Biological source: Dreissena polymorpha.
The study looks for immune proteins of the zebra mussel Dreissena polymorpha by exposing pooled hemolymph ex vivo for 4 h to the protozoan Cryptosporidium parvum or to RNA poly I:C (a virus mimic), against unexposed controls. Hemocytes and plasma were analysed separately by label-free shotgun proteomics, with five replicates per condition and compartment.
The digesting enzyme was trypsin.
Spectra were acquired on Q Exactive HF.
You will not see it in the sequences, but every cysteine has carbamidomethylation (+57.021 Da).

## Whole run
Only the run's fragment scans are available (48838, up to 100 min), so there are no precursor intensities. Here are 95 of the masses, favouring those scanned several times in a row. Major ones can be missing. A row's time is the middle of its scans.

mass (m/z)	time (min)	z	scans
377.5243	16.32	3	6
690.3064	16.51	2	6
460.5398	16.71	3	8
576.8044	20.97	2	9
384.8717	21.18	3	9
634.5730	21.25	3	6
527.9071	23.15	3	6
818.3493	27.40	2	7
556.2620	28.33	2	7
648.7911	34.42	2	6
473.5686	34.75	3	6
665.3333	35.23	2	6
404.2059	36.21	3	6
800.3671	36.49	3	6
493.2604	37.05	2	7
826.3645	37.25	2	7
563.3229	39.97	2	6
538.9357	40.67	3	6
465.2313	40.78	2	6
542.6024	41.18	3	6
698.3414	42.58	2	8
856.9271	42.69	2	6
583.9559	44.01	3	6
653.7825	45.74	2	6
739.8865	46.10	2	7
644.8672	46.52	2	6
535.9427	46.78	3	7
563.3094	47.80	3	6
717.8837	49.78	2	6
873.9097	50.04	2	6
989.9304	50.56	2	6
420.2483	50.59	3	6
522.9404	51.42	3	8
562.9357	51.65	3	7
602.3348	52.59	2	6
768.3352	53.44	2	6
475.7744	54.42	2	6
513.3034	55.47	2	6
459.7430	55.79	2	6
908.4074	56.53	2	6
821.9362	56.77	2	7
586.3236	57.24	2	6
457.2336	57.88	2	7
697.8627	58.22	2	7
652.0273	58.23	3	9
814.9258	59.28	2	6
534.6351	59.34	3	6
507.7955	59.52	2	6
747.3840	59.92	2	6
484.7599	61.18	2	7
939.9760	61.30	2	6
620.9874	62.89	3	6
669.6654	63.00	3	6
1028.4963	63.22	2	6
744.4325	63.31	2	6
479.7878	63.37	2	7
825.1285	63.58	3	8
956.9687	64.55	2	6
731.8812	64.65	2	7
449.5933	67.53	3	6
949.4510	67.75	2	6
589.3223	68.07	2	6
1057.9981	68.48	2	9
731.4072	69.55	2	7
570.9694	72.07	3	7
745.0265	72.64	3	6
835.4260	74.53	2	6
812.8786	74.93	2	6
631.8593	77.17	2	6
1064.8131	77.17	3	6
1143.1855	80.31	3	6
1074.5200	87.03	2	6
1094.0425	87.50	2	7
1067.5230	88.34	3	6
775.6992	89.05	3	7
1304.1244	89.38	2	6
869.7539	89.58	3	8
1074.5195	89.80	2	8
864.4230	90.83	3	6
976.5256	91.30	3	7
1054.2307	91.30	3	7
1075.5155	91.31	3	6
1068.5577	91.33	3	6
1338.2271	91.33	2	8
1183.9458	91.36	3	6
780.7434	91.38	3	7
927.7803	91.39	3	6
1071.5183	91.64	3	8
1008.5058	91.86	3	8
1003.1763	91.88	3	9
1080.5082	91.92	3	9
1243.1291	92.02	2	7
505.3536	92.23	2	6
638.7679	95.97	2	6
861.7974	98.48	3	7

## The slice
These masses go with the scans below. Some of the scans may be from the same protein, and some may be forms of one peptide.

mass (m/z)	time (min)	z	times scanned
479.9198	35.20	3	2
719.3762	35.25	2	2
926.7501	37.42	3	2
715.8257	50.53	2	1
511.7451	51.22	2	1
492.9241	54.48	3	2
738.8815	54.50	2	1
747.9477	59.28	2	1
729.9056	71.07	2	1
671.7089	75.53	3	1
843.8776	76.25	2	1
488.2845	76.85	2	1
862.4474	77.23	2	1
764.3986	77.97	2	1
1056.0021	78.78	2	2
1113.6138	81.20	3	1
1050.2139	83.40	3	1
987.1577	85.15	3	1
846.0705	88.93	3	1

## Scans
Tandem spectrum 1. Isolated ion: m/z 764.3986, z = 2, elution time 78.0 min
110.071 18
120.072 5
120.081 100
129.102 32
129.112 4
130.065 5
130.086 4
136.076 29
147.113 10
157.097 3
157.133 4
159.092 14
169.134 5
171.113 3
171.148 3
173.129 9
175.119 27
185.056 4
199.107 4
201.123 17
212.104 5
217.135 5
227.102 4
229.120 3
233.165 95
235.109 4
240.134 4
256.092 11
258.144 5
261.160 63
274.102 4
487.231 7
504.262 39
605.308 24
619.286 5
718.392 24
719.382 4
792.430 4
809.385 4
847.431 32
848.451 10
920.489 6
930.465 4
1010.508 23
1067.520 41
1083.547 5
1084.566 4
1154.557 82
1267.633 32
Putative peptide: LFLSGYELTPTMR (0.99)
Labelled peaks: 120.081 imm. F, 129.112 imm. R, 136.076 imm. Y, 171.113 int. TP-CO, 173.129 int. LS-CO, 175.119 y1+, 199.107 int. TP, 201.123 int. LS, 233.165 a2+, 240.134 int. LSG-H2O, 258.144 int. LSG, 261.160 b2+, 487.231 y4-NH3+, 504.262 y4+, 605.308 y5+, 718.392 y6+, 847.431 y7+, 1010.508 y8+, 1067.520 y9+, 1154.557 y10+, 1267.633 y11+

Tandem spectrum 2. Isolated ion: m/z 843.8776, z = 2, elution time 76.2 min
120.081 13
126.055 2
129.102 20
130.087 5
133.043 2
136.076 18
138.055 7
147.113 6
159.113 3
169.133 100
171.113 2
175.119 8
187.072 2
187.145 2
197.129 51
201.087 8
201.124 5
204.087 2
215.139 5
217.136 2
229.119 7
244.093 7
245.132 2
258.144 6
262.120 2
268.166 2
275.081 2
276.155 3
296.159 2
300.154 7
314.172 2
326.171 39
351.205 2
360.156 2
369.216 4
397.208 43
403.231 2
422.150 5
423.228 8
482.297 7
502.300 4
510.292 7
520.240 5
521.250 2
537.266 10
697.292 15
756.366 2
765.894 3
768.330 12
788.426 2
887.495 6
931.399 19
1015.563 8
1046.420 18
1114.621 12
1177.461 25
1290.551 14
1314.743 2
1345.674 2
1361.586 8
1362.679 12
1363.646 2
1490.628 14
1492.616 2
Putative peptide: PVEALMDYACNFEK (0.99)
Labelled peaks: 120.081 imm. F, 129.102 y1-H2O+, 130.087 y1-NH3+, 133.043 imm. C(cam), 136.076 imm. Y, 147.113 y1+, 169.133 a2+, 197.129 b2+, 201.087 int. EA, 201.124 int. VE-CO, 217.136 int. LM-CO, 229.119 int. VE, 245.132 int. LM, 258.144 y2-H2O+, 262.120 int. NF, 275.081 int. CN, 276.155 y2+, 296.159 int. EAL-H2O, 300.154 int. VEA, 314.172 int. EAL, 326.171 b3+, 360.156 int. LMD, 369.216 a4+, 397.208 b4+, 422.150 int. CNF, 423.228 y3+, 482.297 a5+, 510.292 b5+, 520.240 y4-NH3+, 537.266 y4+, 697.292 y5+, 756.366 b7+, 768.330 y6+, 931.399 y7+, 1046.420 y8+, 1177.461 y9+, 1290.551 y10+, 1361.586 y11+, 1490.628 y12+

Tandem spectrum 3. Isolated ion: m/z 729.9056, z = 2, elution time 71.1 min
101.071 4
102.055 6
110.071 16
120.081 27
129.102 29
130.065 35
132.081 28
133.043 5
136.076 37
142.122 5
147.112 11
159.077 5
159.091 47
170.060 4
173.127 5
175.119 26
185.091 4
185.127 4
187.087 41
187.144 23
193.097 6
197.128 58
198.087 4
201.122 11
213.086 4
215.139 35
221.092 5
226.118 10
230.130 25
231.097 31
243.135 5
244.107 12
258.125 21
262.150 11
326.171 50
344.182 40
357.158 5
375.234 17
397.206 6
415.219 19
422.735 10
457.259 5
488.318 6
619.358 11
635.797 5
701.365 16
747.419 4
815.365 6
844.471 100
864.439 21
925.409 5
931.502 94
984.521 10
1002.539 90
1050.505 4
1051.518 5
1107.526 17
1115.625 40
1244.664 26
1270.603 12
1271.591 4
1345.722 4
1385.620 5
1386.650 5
Putative peptide: ITELASPQMILSR (0.99)
Labelled peaks: 101.071 imm. Q, 102.055 imm. E, 159.077 int. AS, 173.127 int. LS-CO, 175.119 y1+, 185.091 int. SP, 185.127 int. LA, 187.144 a2+, 197.128 b2-H2O+, 201.122 int. LS, 213.086 int. TE-H2O, 215.139 b2+, 226.118 int. PQ, 231.097 int. TE, 243.135 int. EL, 262.150 y2+, 326.171 b3-H2O+, 344.182 b3+, 357.158 int. PQM, 375.234 y3+, 415.219 int. TELA, 422.735 y7++, 488.318 y4+, 619.358 y5+, 747.419 y6+, 844.471 y7+, 931.502 y8+, 984.521 y9-H2O+, 1002.539 y9+, 1115.625 y10+, 1244.664 y11+, 1345.722 y12+

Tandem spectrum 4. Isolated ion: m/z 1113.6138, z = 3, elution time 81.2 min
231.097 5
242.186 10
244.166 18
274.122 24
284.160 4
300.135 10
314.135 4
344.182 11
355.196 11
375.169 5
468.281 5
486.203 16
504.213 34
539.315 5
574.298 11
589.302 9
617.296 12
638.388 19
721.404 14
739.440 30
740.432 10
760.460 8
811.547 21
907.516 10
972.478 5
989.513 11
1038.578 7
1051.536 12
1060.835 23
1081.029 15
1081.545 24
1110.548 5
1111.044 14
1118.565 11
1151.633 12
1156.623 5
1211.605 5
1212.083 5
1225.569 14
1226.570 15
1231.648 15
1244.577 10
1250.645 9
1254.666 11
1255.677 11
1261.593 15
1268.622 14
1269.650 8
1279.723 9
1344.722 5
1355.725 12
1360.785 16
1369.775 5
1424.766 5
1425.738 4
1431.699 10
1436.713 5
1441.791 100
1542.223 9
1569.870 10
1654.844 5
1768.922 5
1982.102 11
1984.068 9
Putative peptide: LCTEIPEKLGLTPAMLKPLIENDTLESAIK picked at isotope +1 (0.55); or LCTEIPEKLGLTPAMLKPLIEN[Deamidated]DTLESAIK (0.05); or something unlisted (0.40)
The extra dalton could be deamidation or an isotope peak.
Labelled peaks (first sequence): 242.186 y2-H2O+, 274.122 b2+, 375.169 b3+, 486.203 b4-H2O+, 504.213 b4+, 589.302 a5+, 617.296 b5+, 1254.666 b11+, 1255.677 b11+ isotope, 1355.725 b12+, 1424.766 y13-H2O+, 1425.738 y13-NH3+, 1654.844 b15+

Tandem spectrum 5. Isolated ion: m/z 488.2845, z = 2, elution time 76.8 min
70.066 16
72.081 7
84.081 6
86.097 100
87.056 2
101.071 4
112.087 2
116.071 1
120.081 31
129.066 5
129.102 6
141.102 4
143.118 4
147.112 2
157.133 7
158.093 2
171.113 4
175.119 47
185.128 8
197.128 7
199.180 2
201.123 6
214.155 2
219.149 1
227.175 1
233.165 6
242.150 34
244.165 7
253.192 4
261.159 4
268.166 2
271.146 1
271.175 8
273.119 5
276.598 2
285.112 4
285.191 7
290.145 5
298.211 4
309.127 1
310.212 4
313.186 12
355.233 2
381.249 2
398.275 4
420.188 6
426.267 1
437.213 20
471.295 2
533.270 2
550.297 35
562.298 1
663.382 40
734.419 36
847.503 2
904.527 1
Putative peptide: AGLALLFDR (0.99)
Labelled peaks: 86.097 imm. L/I, 101.071 a2+, 112.087 imm. R-NH3, 120.081 imm. F, 129.066 b2+, 143.118 int. GL-CO, 157.133 int. LA-CO, 158.093 y1-NH3+, 171.113 int. GL, 175.119 y1+, 185.128 int. LA, 199.180 int. LL-CO, 214.155 a3+, 227.175 int. LL, 233.165 int. LF-CO, 242.150 b3+, 261.159 int. LF, 273.119 y2-NH3+, 285.191 a4+, 290.145 y2+, 298.211 int. LAL, 313.186 b4+, 355.233 int. GLAL, 398.275 a5+, 420.188 y3-NH3+, 426.267 b5+, 437.213 y3+, 533.270 y4-NH3+, 550.297 y4+, 663.382 y5+, 734.419 y6+, 847.503 y7+, 904.527 y8+

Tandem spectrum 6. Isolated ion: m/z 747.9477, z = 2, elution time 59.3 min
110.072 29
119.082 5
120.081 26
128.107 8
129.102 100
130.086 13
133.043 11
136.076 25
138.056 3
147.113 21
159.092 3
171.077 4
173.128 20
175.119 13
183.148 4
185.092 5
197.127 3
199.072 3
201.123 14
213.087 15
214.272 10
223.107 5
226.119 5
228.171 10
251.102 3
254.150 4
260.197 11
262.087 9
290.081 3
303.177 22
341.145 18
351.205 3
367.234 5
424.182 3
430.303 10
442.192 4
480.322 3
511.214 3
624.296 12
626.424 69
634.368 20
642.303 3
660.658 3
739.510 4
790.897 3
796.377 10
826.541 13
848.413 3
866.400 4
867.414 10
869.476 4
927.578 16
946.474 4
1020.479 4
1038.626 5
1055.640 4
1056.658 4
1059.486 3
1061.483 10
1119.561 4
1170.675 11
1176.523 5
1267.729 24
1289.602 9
Putative peptide: KVPDQTSIPVGLLK (0.99)
Labelled peaks: 129.102 y1-H2O+, 130.086 y1-NH3+, 147.113 y1+, 228.171 b2+, 254.150 int. PVG, 260.197 y2+, 341.145 int. PDQ, 367.234 int. IPVG, 430.303 y4+, 442.192 int. PDQT, 480.322 int. PVGLL, 626.424 y6+, 634.368 y12++, 739.510 y7+, 826.541 y8+, 869.476 b8+, 1038.626 y10-NH3+, 1055.640 y10+, 1170.675 y11+, 1267.729 y12+

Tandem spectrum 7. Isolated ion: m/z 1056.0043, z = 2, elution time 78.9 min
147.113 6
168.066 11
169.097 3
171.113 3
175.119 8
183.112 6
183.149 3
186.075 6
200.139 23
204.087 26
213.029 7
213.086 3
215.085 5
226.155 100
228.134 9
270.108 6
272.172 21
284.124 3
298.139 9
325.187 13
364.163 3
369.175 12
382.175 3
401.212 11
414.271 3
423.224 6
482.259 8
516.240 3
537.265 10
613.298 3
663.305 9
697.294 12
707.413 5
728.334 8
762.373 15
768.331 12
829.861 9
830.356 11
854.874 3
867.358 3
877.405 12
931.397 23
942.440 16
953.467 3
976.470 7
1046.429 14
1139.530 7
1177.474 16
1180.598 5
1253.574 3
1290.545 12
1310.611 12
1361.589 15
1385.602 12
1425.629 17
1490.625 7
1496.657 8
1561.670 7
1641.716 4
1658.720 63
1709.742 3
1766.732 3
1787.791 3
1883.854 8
Putative peptide: NLPKPADALMEYACNFEK (0.75); or something unlisted (0.25)
Labelled peaks: 147.113 y1+, 200.139 a2+, 228.134 b2+, 284.124 int. PAD, 325.187 b3+, 423.224 y3+, 537.265 y4+, 697.294 y5+, 768.331 y6+, 829.861 y14++, 830.356 y14++ isotope, 931.397 y7+, 942.440 y16++, 1180.598 b11+, 1490.625 y12+, 1561.670 y13+, 1658.720 y14+, 1883.854 y16+

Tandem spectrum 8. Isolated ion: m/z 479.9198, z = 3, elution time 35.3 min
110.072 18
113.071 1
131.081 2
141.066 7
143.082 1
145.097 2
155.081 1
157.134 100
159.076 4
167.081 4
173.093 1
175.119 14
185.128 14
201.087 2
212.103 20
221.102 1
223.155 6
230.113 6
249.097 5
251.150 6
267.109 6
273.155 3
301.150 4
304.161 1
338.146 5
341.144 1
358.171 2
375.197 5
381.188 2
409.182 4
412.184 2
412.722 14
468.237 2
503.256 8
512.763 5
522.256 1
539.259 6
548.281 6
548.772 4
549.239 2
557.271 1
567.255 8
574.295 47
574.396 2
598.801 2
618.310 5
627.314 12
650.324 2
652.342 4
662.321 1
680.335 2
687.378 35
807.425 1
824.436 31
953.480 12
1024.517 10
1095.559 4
Putative peptide: AIGTAAEHIAQAER (0.99)
Labelled peaks: 110.072 imm. H, 131.081 int. GT-CO, 141.066 int. GT-H2O, 143.082 int. AA, 145.097 int. TA-CO, 155.081 int. TA-H2O, 157.134 a2+, 159.076 int. GT, 173.093 int. TA, 175.119 y1+, 185.128 b2+, 201.087 int. AE, 212.103 int. GTA-H2O, 223.155 int. HI-CO, 230.113 int. GTA, 249.097 int. EH-H2O, 251.150 int. HI, 267.109 int. EH, 301.150 int. GTAA, 304.161 y2+, 338.146 int. AEH, 358.171 y3-NH3+, 375.197 y3+, 409.182 int. AAEH, 412.722 y7++, 468.237 y8-H2O++, 503.256 y4+, 512.763 y9++, 548.281 y10++, 557.271 y5-NH3+, 574.295 y5+, 598.801 y11++, 618.310 y12-H2O++, 627.314 y12++, 687.378 y6+, 824.436 y7+, 953.480 y8+, 1024.517 y9+, 1095.559 y10+

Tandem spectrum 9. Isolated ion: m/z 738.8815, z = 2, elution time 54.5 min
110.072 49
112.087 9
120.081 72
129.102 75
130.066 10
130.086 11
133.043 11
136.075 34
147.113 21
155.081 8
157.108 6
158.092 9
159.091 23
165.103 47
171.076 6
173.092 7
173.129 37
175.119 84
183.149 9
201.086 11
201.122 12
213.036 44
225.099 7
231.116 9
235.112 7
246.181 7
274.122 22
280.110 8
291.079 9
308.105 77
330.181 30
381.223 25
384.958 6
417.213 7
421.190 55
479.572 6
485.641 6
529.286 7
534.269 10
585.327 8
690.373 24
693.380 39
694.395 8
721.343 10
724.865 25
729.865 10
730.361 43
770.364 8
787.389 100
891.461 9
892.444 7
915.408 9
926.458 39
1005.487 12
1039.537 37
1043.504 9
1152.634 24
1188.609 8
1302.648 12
Putative peptide: FCLIRPLCQNR (0.99)
Labelled peaks: 112.087 imm. R-NH3, 120.081 imm. F, 133.043 imm. C(cam), 157.108 y1-H2O+, 158.092 y1-NH3+, 175.119 y1+, 274.122 int. CL, 280.110 a2+, 308.105 b2+, 417.213 y3+, 421.190 b3+, 534.269 b4+, 585.327 y9++, 690.373 b5+, 729.865 p-H2O++, 730.361 p-NH3++, 770.364 y6-NH3+, 787.389 y6+, 926.458 y7-NH3+, 1039.537 y8-NH3+, 1043.504 b8-NH3+, 1152.634 y9-NH3+, 1188.609 b9+, 1302.648 b10+

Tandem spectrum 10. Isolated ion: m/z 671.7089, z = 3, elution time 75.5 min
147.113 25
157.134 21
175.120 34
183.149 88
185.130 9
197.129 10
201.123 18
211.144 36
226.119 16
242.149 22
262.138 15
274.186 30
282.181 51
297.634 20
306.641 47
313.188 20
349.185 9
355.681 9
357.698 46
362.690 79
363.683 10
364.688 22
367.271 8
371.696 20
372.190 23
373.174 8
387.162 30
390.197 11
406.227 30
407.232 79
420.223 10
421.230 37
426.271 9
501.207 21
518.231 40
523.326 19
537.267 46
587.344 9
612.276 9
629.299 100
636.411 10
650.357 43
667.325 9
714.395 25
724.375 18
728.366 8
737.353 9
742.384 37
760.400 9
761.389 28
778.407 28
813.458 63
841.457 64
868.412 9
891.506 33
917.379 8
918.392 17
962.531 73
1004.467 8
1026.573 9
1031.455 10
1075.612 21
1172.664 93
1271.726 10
Putative peptide: RN[Deamidated]DNKIVPIAIQLFQDK (0.90)
Labelled peaks: 147.113 y1+, 157.134 int. IA-CO, 183.149 int. PI-CO, 185.130 int. IA, 197.129 int. VP, 211.144 int. PI, 242.149 int. IQ, 262.138 y2+, 282.181 int. PIA, 306.641 b5-NH3++, 313.188 int. AIQ, 362.690 b6-H2O++, 371.696 b6++, 372.190 y3-H2O+, 373.174 y3-NH3+, 387.162 b3+, 390.197 y3+, 421.230 b7++, 426.271 int. IAIQ, 501.207 b4+, 523.326 int. PIAIQ, 537.267 y4+, 612.276 b5-NH3+, 629.299 b5+, 636.411 int. PIAIQL, 650.357 y5+, 724.375 b6-H2O+, 742.384 b6+, 760.400 y6-H2O+, 761.389 y6-NH3+, 778.407 y6+, 813.458 a7+, 841.457 b7+, 891.506 y7+, 962.531 y8+, 1075.612 y9+, 1172.664 y10+, 1271.726 y11+

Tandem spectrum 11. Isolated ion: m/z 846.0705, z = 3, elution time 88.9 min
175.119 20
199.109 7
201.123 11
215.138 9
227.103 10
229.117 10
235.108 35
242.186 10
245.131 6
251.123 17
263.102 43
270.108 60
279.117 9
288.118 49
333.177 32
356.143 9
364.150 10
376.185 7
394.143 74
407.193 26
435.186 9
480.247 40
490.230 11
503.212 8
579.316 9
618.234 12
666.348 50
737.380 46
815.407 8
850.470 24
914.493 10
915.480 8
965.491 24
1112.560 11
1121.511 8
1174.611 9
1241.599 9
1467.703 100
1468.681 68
Putative peptide: ATDFMFDLKPEEFDLASVFGEK (0.99)
Labelled peaks: 199.109 int. PE-CO, 201.123 int. DL-CO, 227.103 int. PE, 229.117 int. DL, 235.108 int. DF-CO, 242.186 int. LK, 251.123 int. FM-CO, 263.102 int. DF, 270.108 b3-H2O+, 279.117 int. FM, 288.118 b3+, 333.177 y3+, 356.143 int. PEE, 364.150 int. TDF, 376.185 int. FDL, 394.143 int. DFM, 407.193 a4+, 435.186 b4+, 480.247 y4+, 503.212 int. PEEF, 579.316 y5+, 666.348 y6+, 737.380 y7+, 850.470 y8+, 965.491 y9+, 1112.560 y10+, 1241.599 y11+, 1467.703 y13+

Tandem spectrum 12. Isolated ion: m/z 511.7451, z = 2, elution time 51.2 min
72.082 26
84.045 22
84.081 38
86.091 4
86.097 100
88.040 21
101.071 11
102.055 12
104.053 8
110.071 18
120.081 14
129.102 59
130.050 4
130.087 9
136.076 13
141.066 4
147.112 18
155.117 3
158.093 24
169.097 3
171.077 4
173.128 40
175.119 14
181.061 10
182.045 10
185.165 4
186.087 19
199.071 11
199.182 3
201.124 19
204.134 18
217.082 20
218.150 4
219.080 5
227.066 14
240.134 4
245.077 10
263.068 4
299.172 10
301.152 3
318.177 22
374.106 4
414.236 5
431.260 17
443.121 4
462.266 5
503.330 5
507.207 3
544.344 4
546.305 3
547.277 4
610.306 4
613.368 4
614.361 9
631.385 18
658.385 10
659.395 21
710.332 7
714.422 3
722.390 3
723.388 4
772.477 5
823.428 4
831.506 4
Putative peptide: [Acetyl]-SDM[Oxidation]SLLNGK (0.99)
Labelled peaks: 84.081 imm. K-NH3, 86.097 imm. L/I, 88.040 imm. D, 102.055 a1+, 104.053 imm. M, 129.102 y1-H2O+, 130.050 b1+, 130.087 y1-NH3+, 147.112 y1+, 204.134 y2+, 217.082 a2+, 227.066 b2-H2O+, 245.077 b2+, 301.152 y3-NH3+, 318.177 y3+, 414.236 y4-NH3+, 431.260 y4+, 544.344 y5+, 613.368 y6-H2O+

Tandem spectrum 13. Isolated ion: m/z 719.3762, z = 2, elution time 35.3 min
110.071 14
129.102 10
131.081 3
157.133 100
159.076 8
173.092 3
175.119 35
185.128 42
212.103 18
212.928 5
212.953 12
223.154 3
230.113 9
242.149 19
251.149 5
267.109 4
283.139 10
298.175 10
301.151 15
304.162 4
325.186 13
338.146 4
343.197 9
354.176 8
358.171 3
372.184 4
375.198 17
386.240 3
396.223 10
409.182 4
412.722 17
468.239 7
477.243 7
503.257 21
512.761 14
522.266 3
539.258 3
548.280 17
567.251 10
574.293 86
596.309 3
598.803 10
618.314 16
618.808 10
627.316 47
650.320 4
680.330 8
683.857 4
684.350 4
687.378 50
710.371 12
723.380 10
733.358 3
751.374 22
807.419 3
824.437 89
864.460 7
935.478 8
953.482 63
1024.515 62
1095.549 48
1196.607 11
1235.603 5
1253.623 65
Same neutral mass as scan 8, in a different charge state and at about the same time. Shared peaks include scan 8's y7++, y8+, y9+, y9++, y10+, y10++, y11++ and y12++.
Putative peptide: AIGTAAEHIAQAER (0.99)
Labelled peaks: 110.071 imm. H, 131.081 int. GT-CO, 157.133 a2+, 159.076 int. GT, 173.092 int. TA, 175.119 y1+, 185.128 b2+, 212.103 int. GTA-H2O, 223.154 int. HI-CO, 230.113 int. GTA, 242.149 b3+, 251.149 int. HI, 267.109 int. EH, 301.151 int. GTAA, 304.162 y2+, 325.186 b4-H2O+, 338.146 int. AEH, 343.197 b4+, 358.171 y3-NH3+, 375.198 y3+, 396.223 b5-H2O+, 409.182 int. AAEH, 412.722 y7++, 468.239 y8-H2O++, 477.243 y8++, 503.257 y4+, 512.761 y9++, 548.280 y10++, 574.293 y5+, 596.309 b7-H2O+, 598.803 y11++, 618.314 y12-H2O++, 618.808 y12-NH3++, 627.316 y12++, 683.857 y13++, 687.378 y6+, 710.371 p-H2O++, 723.380 a8+, 733.358 b8-H2O+, 751.374 b8+, 824.437 y7+, 864.460 b9+, 953.482 y8+, 1024.515 y9+, 1095.549 y10+, 1196.607 y11+, 1235.603 y12-H2O+, 1253.623 y12+

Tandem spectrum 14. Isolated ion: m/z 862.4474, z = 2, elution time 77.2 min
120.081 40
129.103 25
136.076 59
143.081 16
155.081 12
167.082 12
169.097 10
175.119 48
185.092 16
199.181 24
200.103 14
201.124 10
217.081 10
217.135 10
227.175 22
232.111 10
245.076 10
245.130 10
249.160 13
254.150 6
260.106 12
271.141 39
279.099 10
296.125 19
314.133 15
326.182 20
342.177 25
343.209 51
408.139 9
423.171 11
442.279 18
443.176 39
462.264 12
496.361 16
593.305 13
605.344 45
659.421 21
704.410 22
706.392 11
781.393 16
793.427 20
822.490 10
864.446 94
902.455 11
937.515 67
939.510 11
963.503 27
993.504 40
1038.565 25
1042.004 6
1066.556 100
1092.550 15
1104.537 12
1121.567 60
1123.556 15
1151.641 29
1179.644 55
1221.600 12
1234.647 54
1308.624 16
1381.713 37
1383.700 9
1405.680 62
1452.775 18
Putative peptide: AAQAFLQEASLMTSVR picked at isotope +1 (0.99)
Labelled peaks: 120.081 imm. F, 143.081 b2+, 175.119 y1+, 271.141 b3+, 342.177 b4+, 343.209 y3-H2O+, 462.264 y4+, 593.305 y5+, 706.392 y6+, 793.427 y7+, 993.504 y9+, 1104.537 y10-NH3+, 1121.567 y10+, 1234.647 y11+, 1381.713 y12+

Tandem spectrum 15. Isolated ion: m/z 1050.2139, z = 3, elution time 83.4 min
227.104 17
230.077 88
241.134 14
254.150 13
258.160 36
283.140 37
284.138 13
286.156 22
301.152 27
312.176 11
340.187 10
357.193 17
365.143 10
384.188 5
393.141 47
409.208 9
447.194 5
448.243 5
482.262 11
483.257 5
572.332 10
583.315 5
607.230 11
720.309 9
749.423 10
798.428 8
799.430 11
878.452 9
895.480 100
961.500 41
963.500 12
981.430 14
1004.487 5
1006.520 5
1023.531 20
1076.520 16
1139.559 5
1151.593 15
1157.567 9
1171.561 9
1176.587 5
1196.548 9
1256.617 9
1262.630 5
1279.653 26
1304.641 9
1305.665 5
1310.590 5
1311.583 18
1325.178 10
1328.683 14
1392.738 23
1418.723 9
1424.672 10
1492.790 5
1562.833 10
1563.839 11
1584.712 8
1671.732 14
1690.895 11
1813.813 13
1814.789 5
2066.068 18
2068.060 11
Putative peptide: VNSISPGVIDTPMFQAVIQQQPPEFLHR (0.90)
Labelled peaks: 254.150 int. PGV, 283.140 b3-H2O+, 301.152 b3+, 312.176 y2+, 448.243 y7++, 482.262 int. PGVID, 483.257 b5-H2O+, 572.332 y4+, 798.428 y6+, 878.452 y7-NH3+, 895.480 y7+, 1006.520 y8-NH3+, 1023.531 y8+, 1151.593 y9+, 1262.630 y10-NH3+, 1279.653 y10+, 1392.738 y11+, 1562.833 y13+, 1563.839 y13+ isotope, 1690.895 y14+, 2066.068 y17+
Another precursor seems to contribute: WVAASCVETINFLCYHAG (2+, m/z 1049.48): 284.138 y3+, 286.156 b2+, 357.193 b3+, 607.230 y5+, 720.309 y6+, 981.430 y8+

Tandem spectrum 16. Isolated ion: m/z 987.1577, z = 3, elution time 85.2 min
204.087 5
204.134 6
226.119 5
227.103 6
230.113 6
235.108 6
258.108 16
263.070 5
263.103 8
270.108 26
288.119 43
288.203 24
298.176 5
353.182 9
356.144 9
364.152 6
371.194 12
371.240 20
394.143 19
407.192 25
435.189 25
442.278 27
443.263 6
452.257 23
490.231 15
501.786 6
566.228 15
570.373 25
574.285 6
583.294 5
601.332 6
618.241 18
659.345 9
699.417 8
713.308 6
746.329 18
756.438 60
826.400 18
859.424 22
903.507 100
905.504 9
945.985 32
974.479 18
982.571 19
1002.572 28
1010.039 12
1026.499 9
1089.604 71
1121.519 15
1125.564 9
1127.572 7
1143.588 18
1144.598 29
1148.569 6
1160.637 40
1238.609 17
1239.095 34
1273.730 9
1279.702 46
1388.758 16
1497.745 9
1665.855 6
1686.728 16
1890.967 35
Relative to scan 11, the neutral mass is about 423.26 Da heavier. The peaks in common include that scan's b3+ and b4+. Moved by the same mass: scan 11's y3+ to 756.438 (y7+ here), y4+ to 903.507 (y8+ here), y5+ to 1002.572 (y9+ here), y6+ to 1089.604 (y10+ here), y7+ to 1160.637 (y11+ here).
Putative peptide: ATDFMFDLKPEEFDLASVFGEKAPVR (0.99)
Labelled peaks: 227.103 int. PE, 235.108 int. DF-CO, 263.103 int. DF, 270.108 b3-H2O+, 288.119 b3+, 356.144 int. PEE, 364.152 int. TDF, 371.240 y3+, 394.143 int. DFM, 407.192 a4+, 435.189 b4+, 442.278 y4+, 452.257 y8++, 501.786 y9++, 566.228 b5+, 570.373 y5+, 618.241 int. PEEFD, 699.417 y6+, 756.438 y7+, 903.507 y8+, 945.985 y17++, 1002.572 y9+, 1010.039 y18++, 1089.604 y10+, 1160.637 y11+, 1273.730 y12+, 1388.758 y13+, 1686.728 b14+, 1890.967 y17+

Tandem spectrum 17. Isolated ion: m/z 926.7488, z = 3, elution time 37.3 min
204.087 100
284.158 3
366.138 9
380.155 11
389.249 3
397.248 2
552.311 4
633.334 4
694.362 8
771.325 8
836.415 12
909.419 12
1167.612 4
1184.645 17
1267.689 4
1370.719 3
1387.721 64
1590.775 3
Putative peptide: no peptide assigned

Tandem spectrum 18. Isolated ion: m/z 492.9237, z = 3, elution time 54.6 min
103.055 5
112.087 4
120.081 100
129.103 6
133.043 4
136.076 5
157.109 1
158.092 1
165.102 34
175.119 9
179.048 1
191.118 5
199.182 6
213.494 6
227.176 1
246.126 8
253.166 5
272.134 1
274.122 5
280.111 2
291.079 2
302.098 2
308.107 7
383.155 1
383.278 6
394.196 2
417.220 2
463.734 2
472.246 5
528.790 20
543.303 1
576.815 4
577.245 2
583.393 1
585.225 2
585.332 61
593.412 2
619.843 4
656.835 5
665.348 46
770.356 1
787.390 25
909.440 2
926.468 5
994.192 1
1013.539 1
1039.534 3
Same neutral mass as scan 9, at another charge and at about the same time. The peaks in common include scan 9's b2+, y1+, y3+, y6+ and y9++.
Putative peptide: FCLIRPLCQNR (0.99)
Labelled peaks: 112.087 imm. R-NH3, 120.081 imm. F, 133.043 imm. C(cam), 157.109 y1-H2O+, 158.092 y1-NH3+, 175.119 y1+, 199.182 int. LI-CO, 227.176 int. LI, 246.126 int. CL-CO, 272.134 y2-NH3+, 274.122 int. CL, 280.111 a2+, 308.107 b2+, 383.278 int. LIR, 394.196 y6++, 417.220 y3+, 463.734 y7-NH3++, 472.246 y7++, 528.790 y8++, 543.303 int. CLIR, 576.815 y9-NH3++, 577.245 y4+, 585.332 y9++, 656.835 y10-NH3++, 665.348 y10++, 770.356 y6-NH3+, 787.390 y6+, 926.468 y7-NH3+, 1039.534 y8-NH3+

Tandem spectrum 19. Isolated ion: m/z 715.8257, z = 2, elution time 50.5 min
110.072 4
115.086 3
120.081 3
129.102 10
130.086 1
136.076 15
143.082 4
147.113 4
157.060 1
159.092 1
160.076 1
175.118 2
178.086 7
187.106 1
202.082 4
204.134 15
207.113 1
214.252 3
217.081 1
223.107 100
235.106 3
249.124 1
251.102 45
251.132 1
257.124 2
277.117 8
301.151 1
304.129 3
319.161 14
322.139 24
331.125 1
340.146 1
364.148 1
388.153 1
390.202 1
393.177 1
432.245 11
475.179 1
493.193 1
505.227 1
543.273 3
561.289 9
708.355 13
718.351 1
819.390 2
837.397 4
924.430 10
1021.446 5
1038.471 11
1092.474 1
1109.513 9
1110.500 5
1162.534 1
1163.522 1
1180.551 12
Putative peptide: unknown

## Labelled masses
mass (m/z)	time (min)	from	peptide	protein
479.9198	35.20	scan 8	AIGTAAEHIAQAER	Uncharacterized protein (A0A9D3Y3I4)
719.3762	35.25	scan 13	AIGTAAEHIAQAER	Uncharacterized protein (A0A9D3Y3I4)
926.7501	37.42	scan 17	no label	-
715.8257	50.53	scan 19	no label	-
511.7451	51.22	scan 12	[Acetyl]-SDM[Oxidation]SLLNGK	Uncharacterized protein (A0A9D3Y3I4)
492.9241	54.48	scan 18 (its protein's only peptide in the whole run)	FCLIRPLCQNR	Uncharacterized protein (A0A9D4DCV8) (rests on one peptide)
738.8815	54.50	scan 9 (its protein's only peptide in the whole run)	FCLIRPLCQNR	Uncharacterized protein (A0A9D4DCV8) (rests on one peptide)
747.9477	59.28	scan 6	KVPDQTSIPVGLLK	EF-hand domain-containing protein (A0A9D4M6Z6)
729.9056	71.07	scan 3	ITELASPQMILSR	EF-hand domain-containing protein (A0A9D4M6Z6)
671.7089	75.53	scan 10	RN[Deamidated]DNKIVPIAIQLFQDK	Lipoxygenase domain-containing protein (A0A9D4S276)
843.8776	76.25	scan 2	PVEALMDYACNFEK	Netrin module non-TIMP type domain-containing protein (A0A9D4H470)
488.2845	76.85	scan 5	AGLALLFDR	a variant or close relative of EF-hand domain-containing protein (A0A9D4M6Z6)
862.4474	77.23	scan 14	AAQAFLQEASLMTSVR picked at isotope +1	Tyrosine-protein kinase (A0A9D4QTG2)
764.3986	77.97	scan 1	LFLSGYELTPTMR	Uncharacterized protein (A0A9D4S078)
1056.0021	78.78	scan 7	NLPKPADALMEYACNFEK (uncertain)	-
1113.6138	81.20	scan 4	LCTEIPEKLGLTPAMLKPLIENDTLESAIK picked at isotope +1 (uncertain)	a variant or close relative of Lipoxygenase domain-containing protein (A0A9D4S276), if the peptide is right
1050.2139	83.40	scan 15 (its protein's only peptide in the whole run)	VNSISPGVIDTPMFQAVIQQQPPEFLHR	Uncharacterized protein (A0A9D4J6H9) (rests on one peptide)
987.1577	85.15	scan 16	ATDFMFDLKPEEFDLASVFGEKAPVR	EF-hand domain-containing protein (A0A9D4M6Z6)
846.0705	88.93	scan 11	ATDFMFDLKPEEFDLASVFGEK	EF-hand domain-containing protein (A0A9D4M6Z6)

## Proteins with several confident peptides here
- Scans 3, 5, 6, 11 and 16: 5 peptides of EF-hand domain-containing protein (DPMN_034142, A0A9D4M6Z6) or of its close relatives.
- Scans 8, 12 and 13: 2 peptides of Uncharacterized protein (DPMN_194090, A0A9D3Y3I4). These scans cover residues 2-10 and 25-38 of its 139 residues.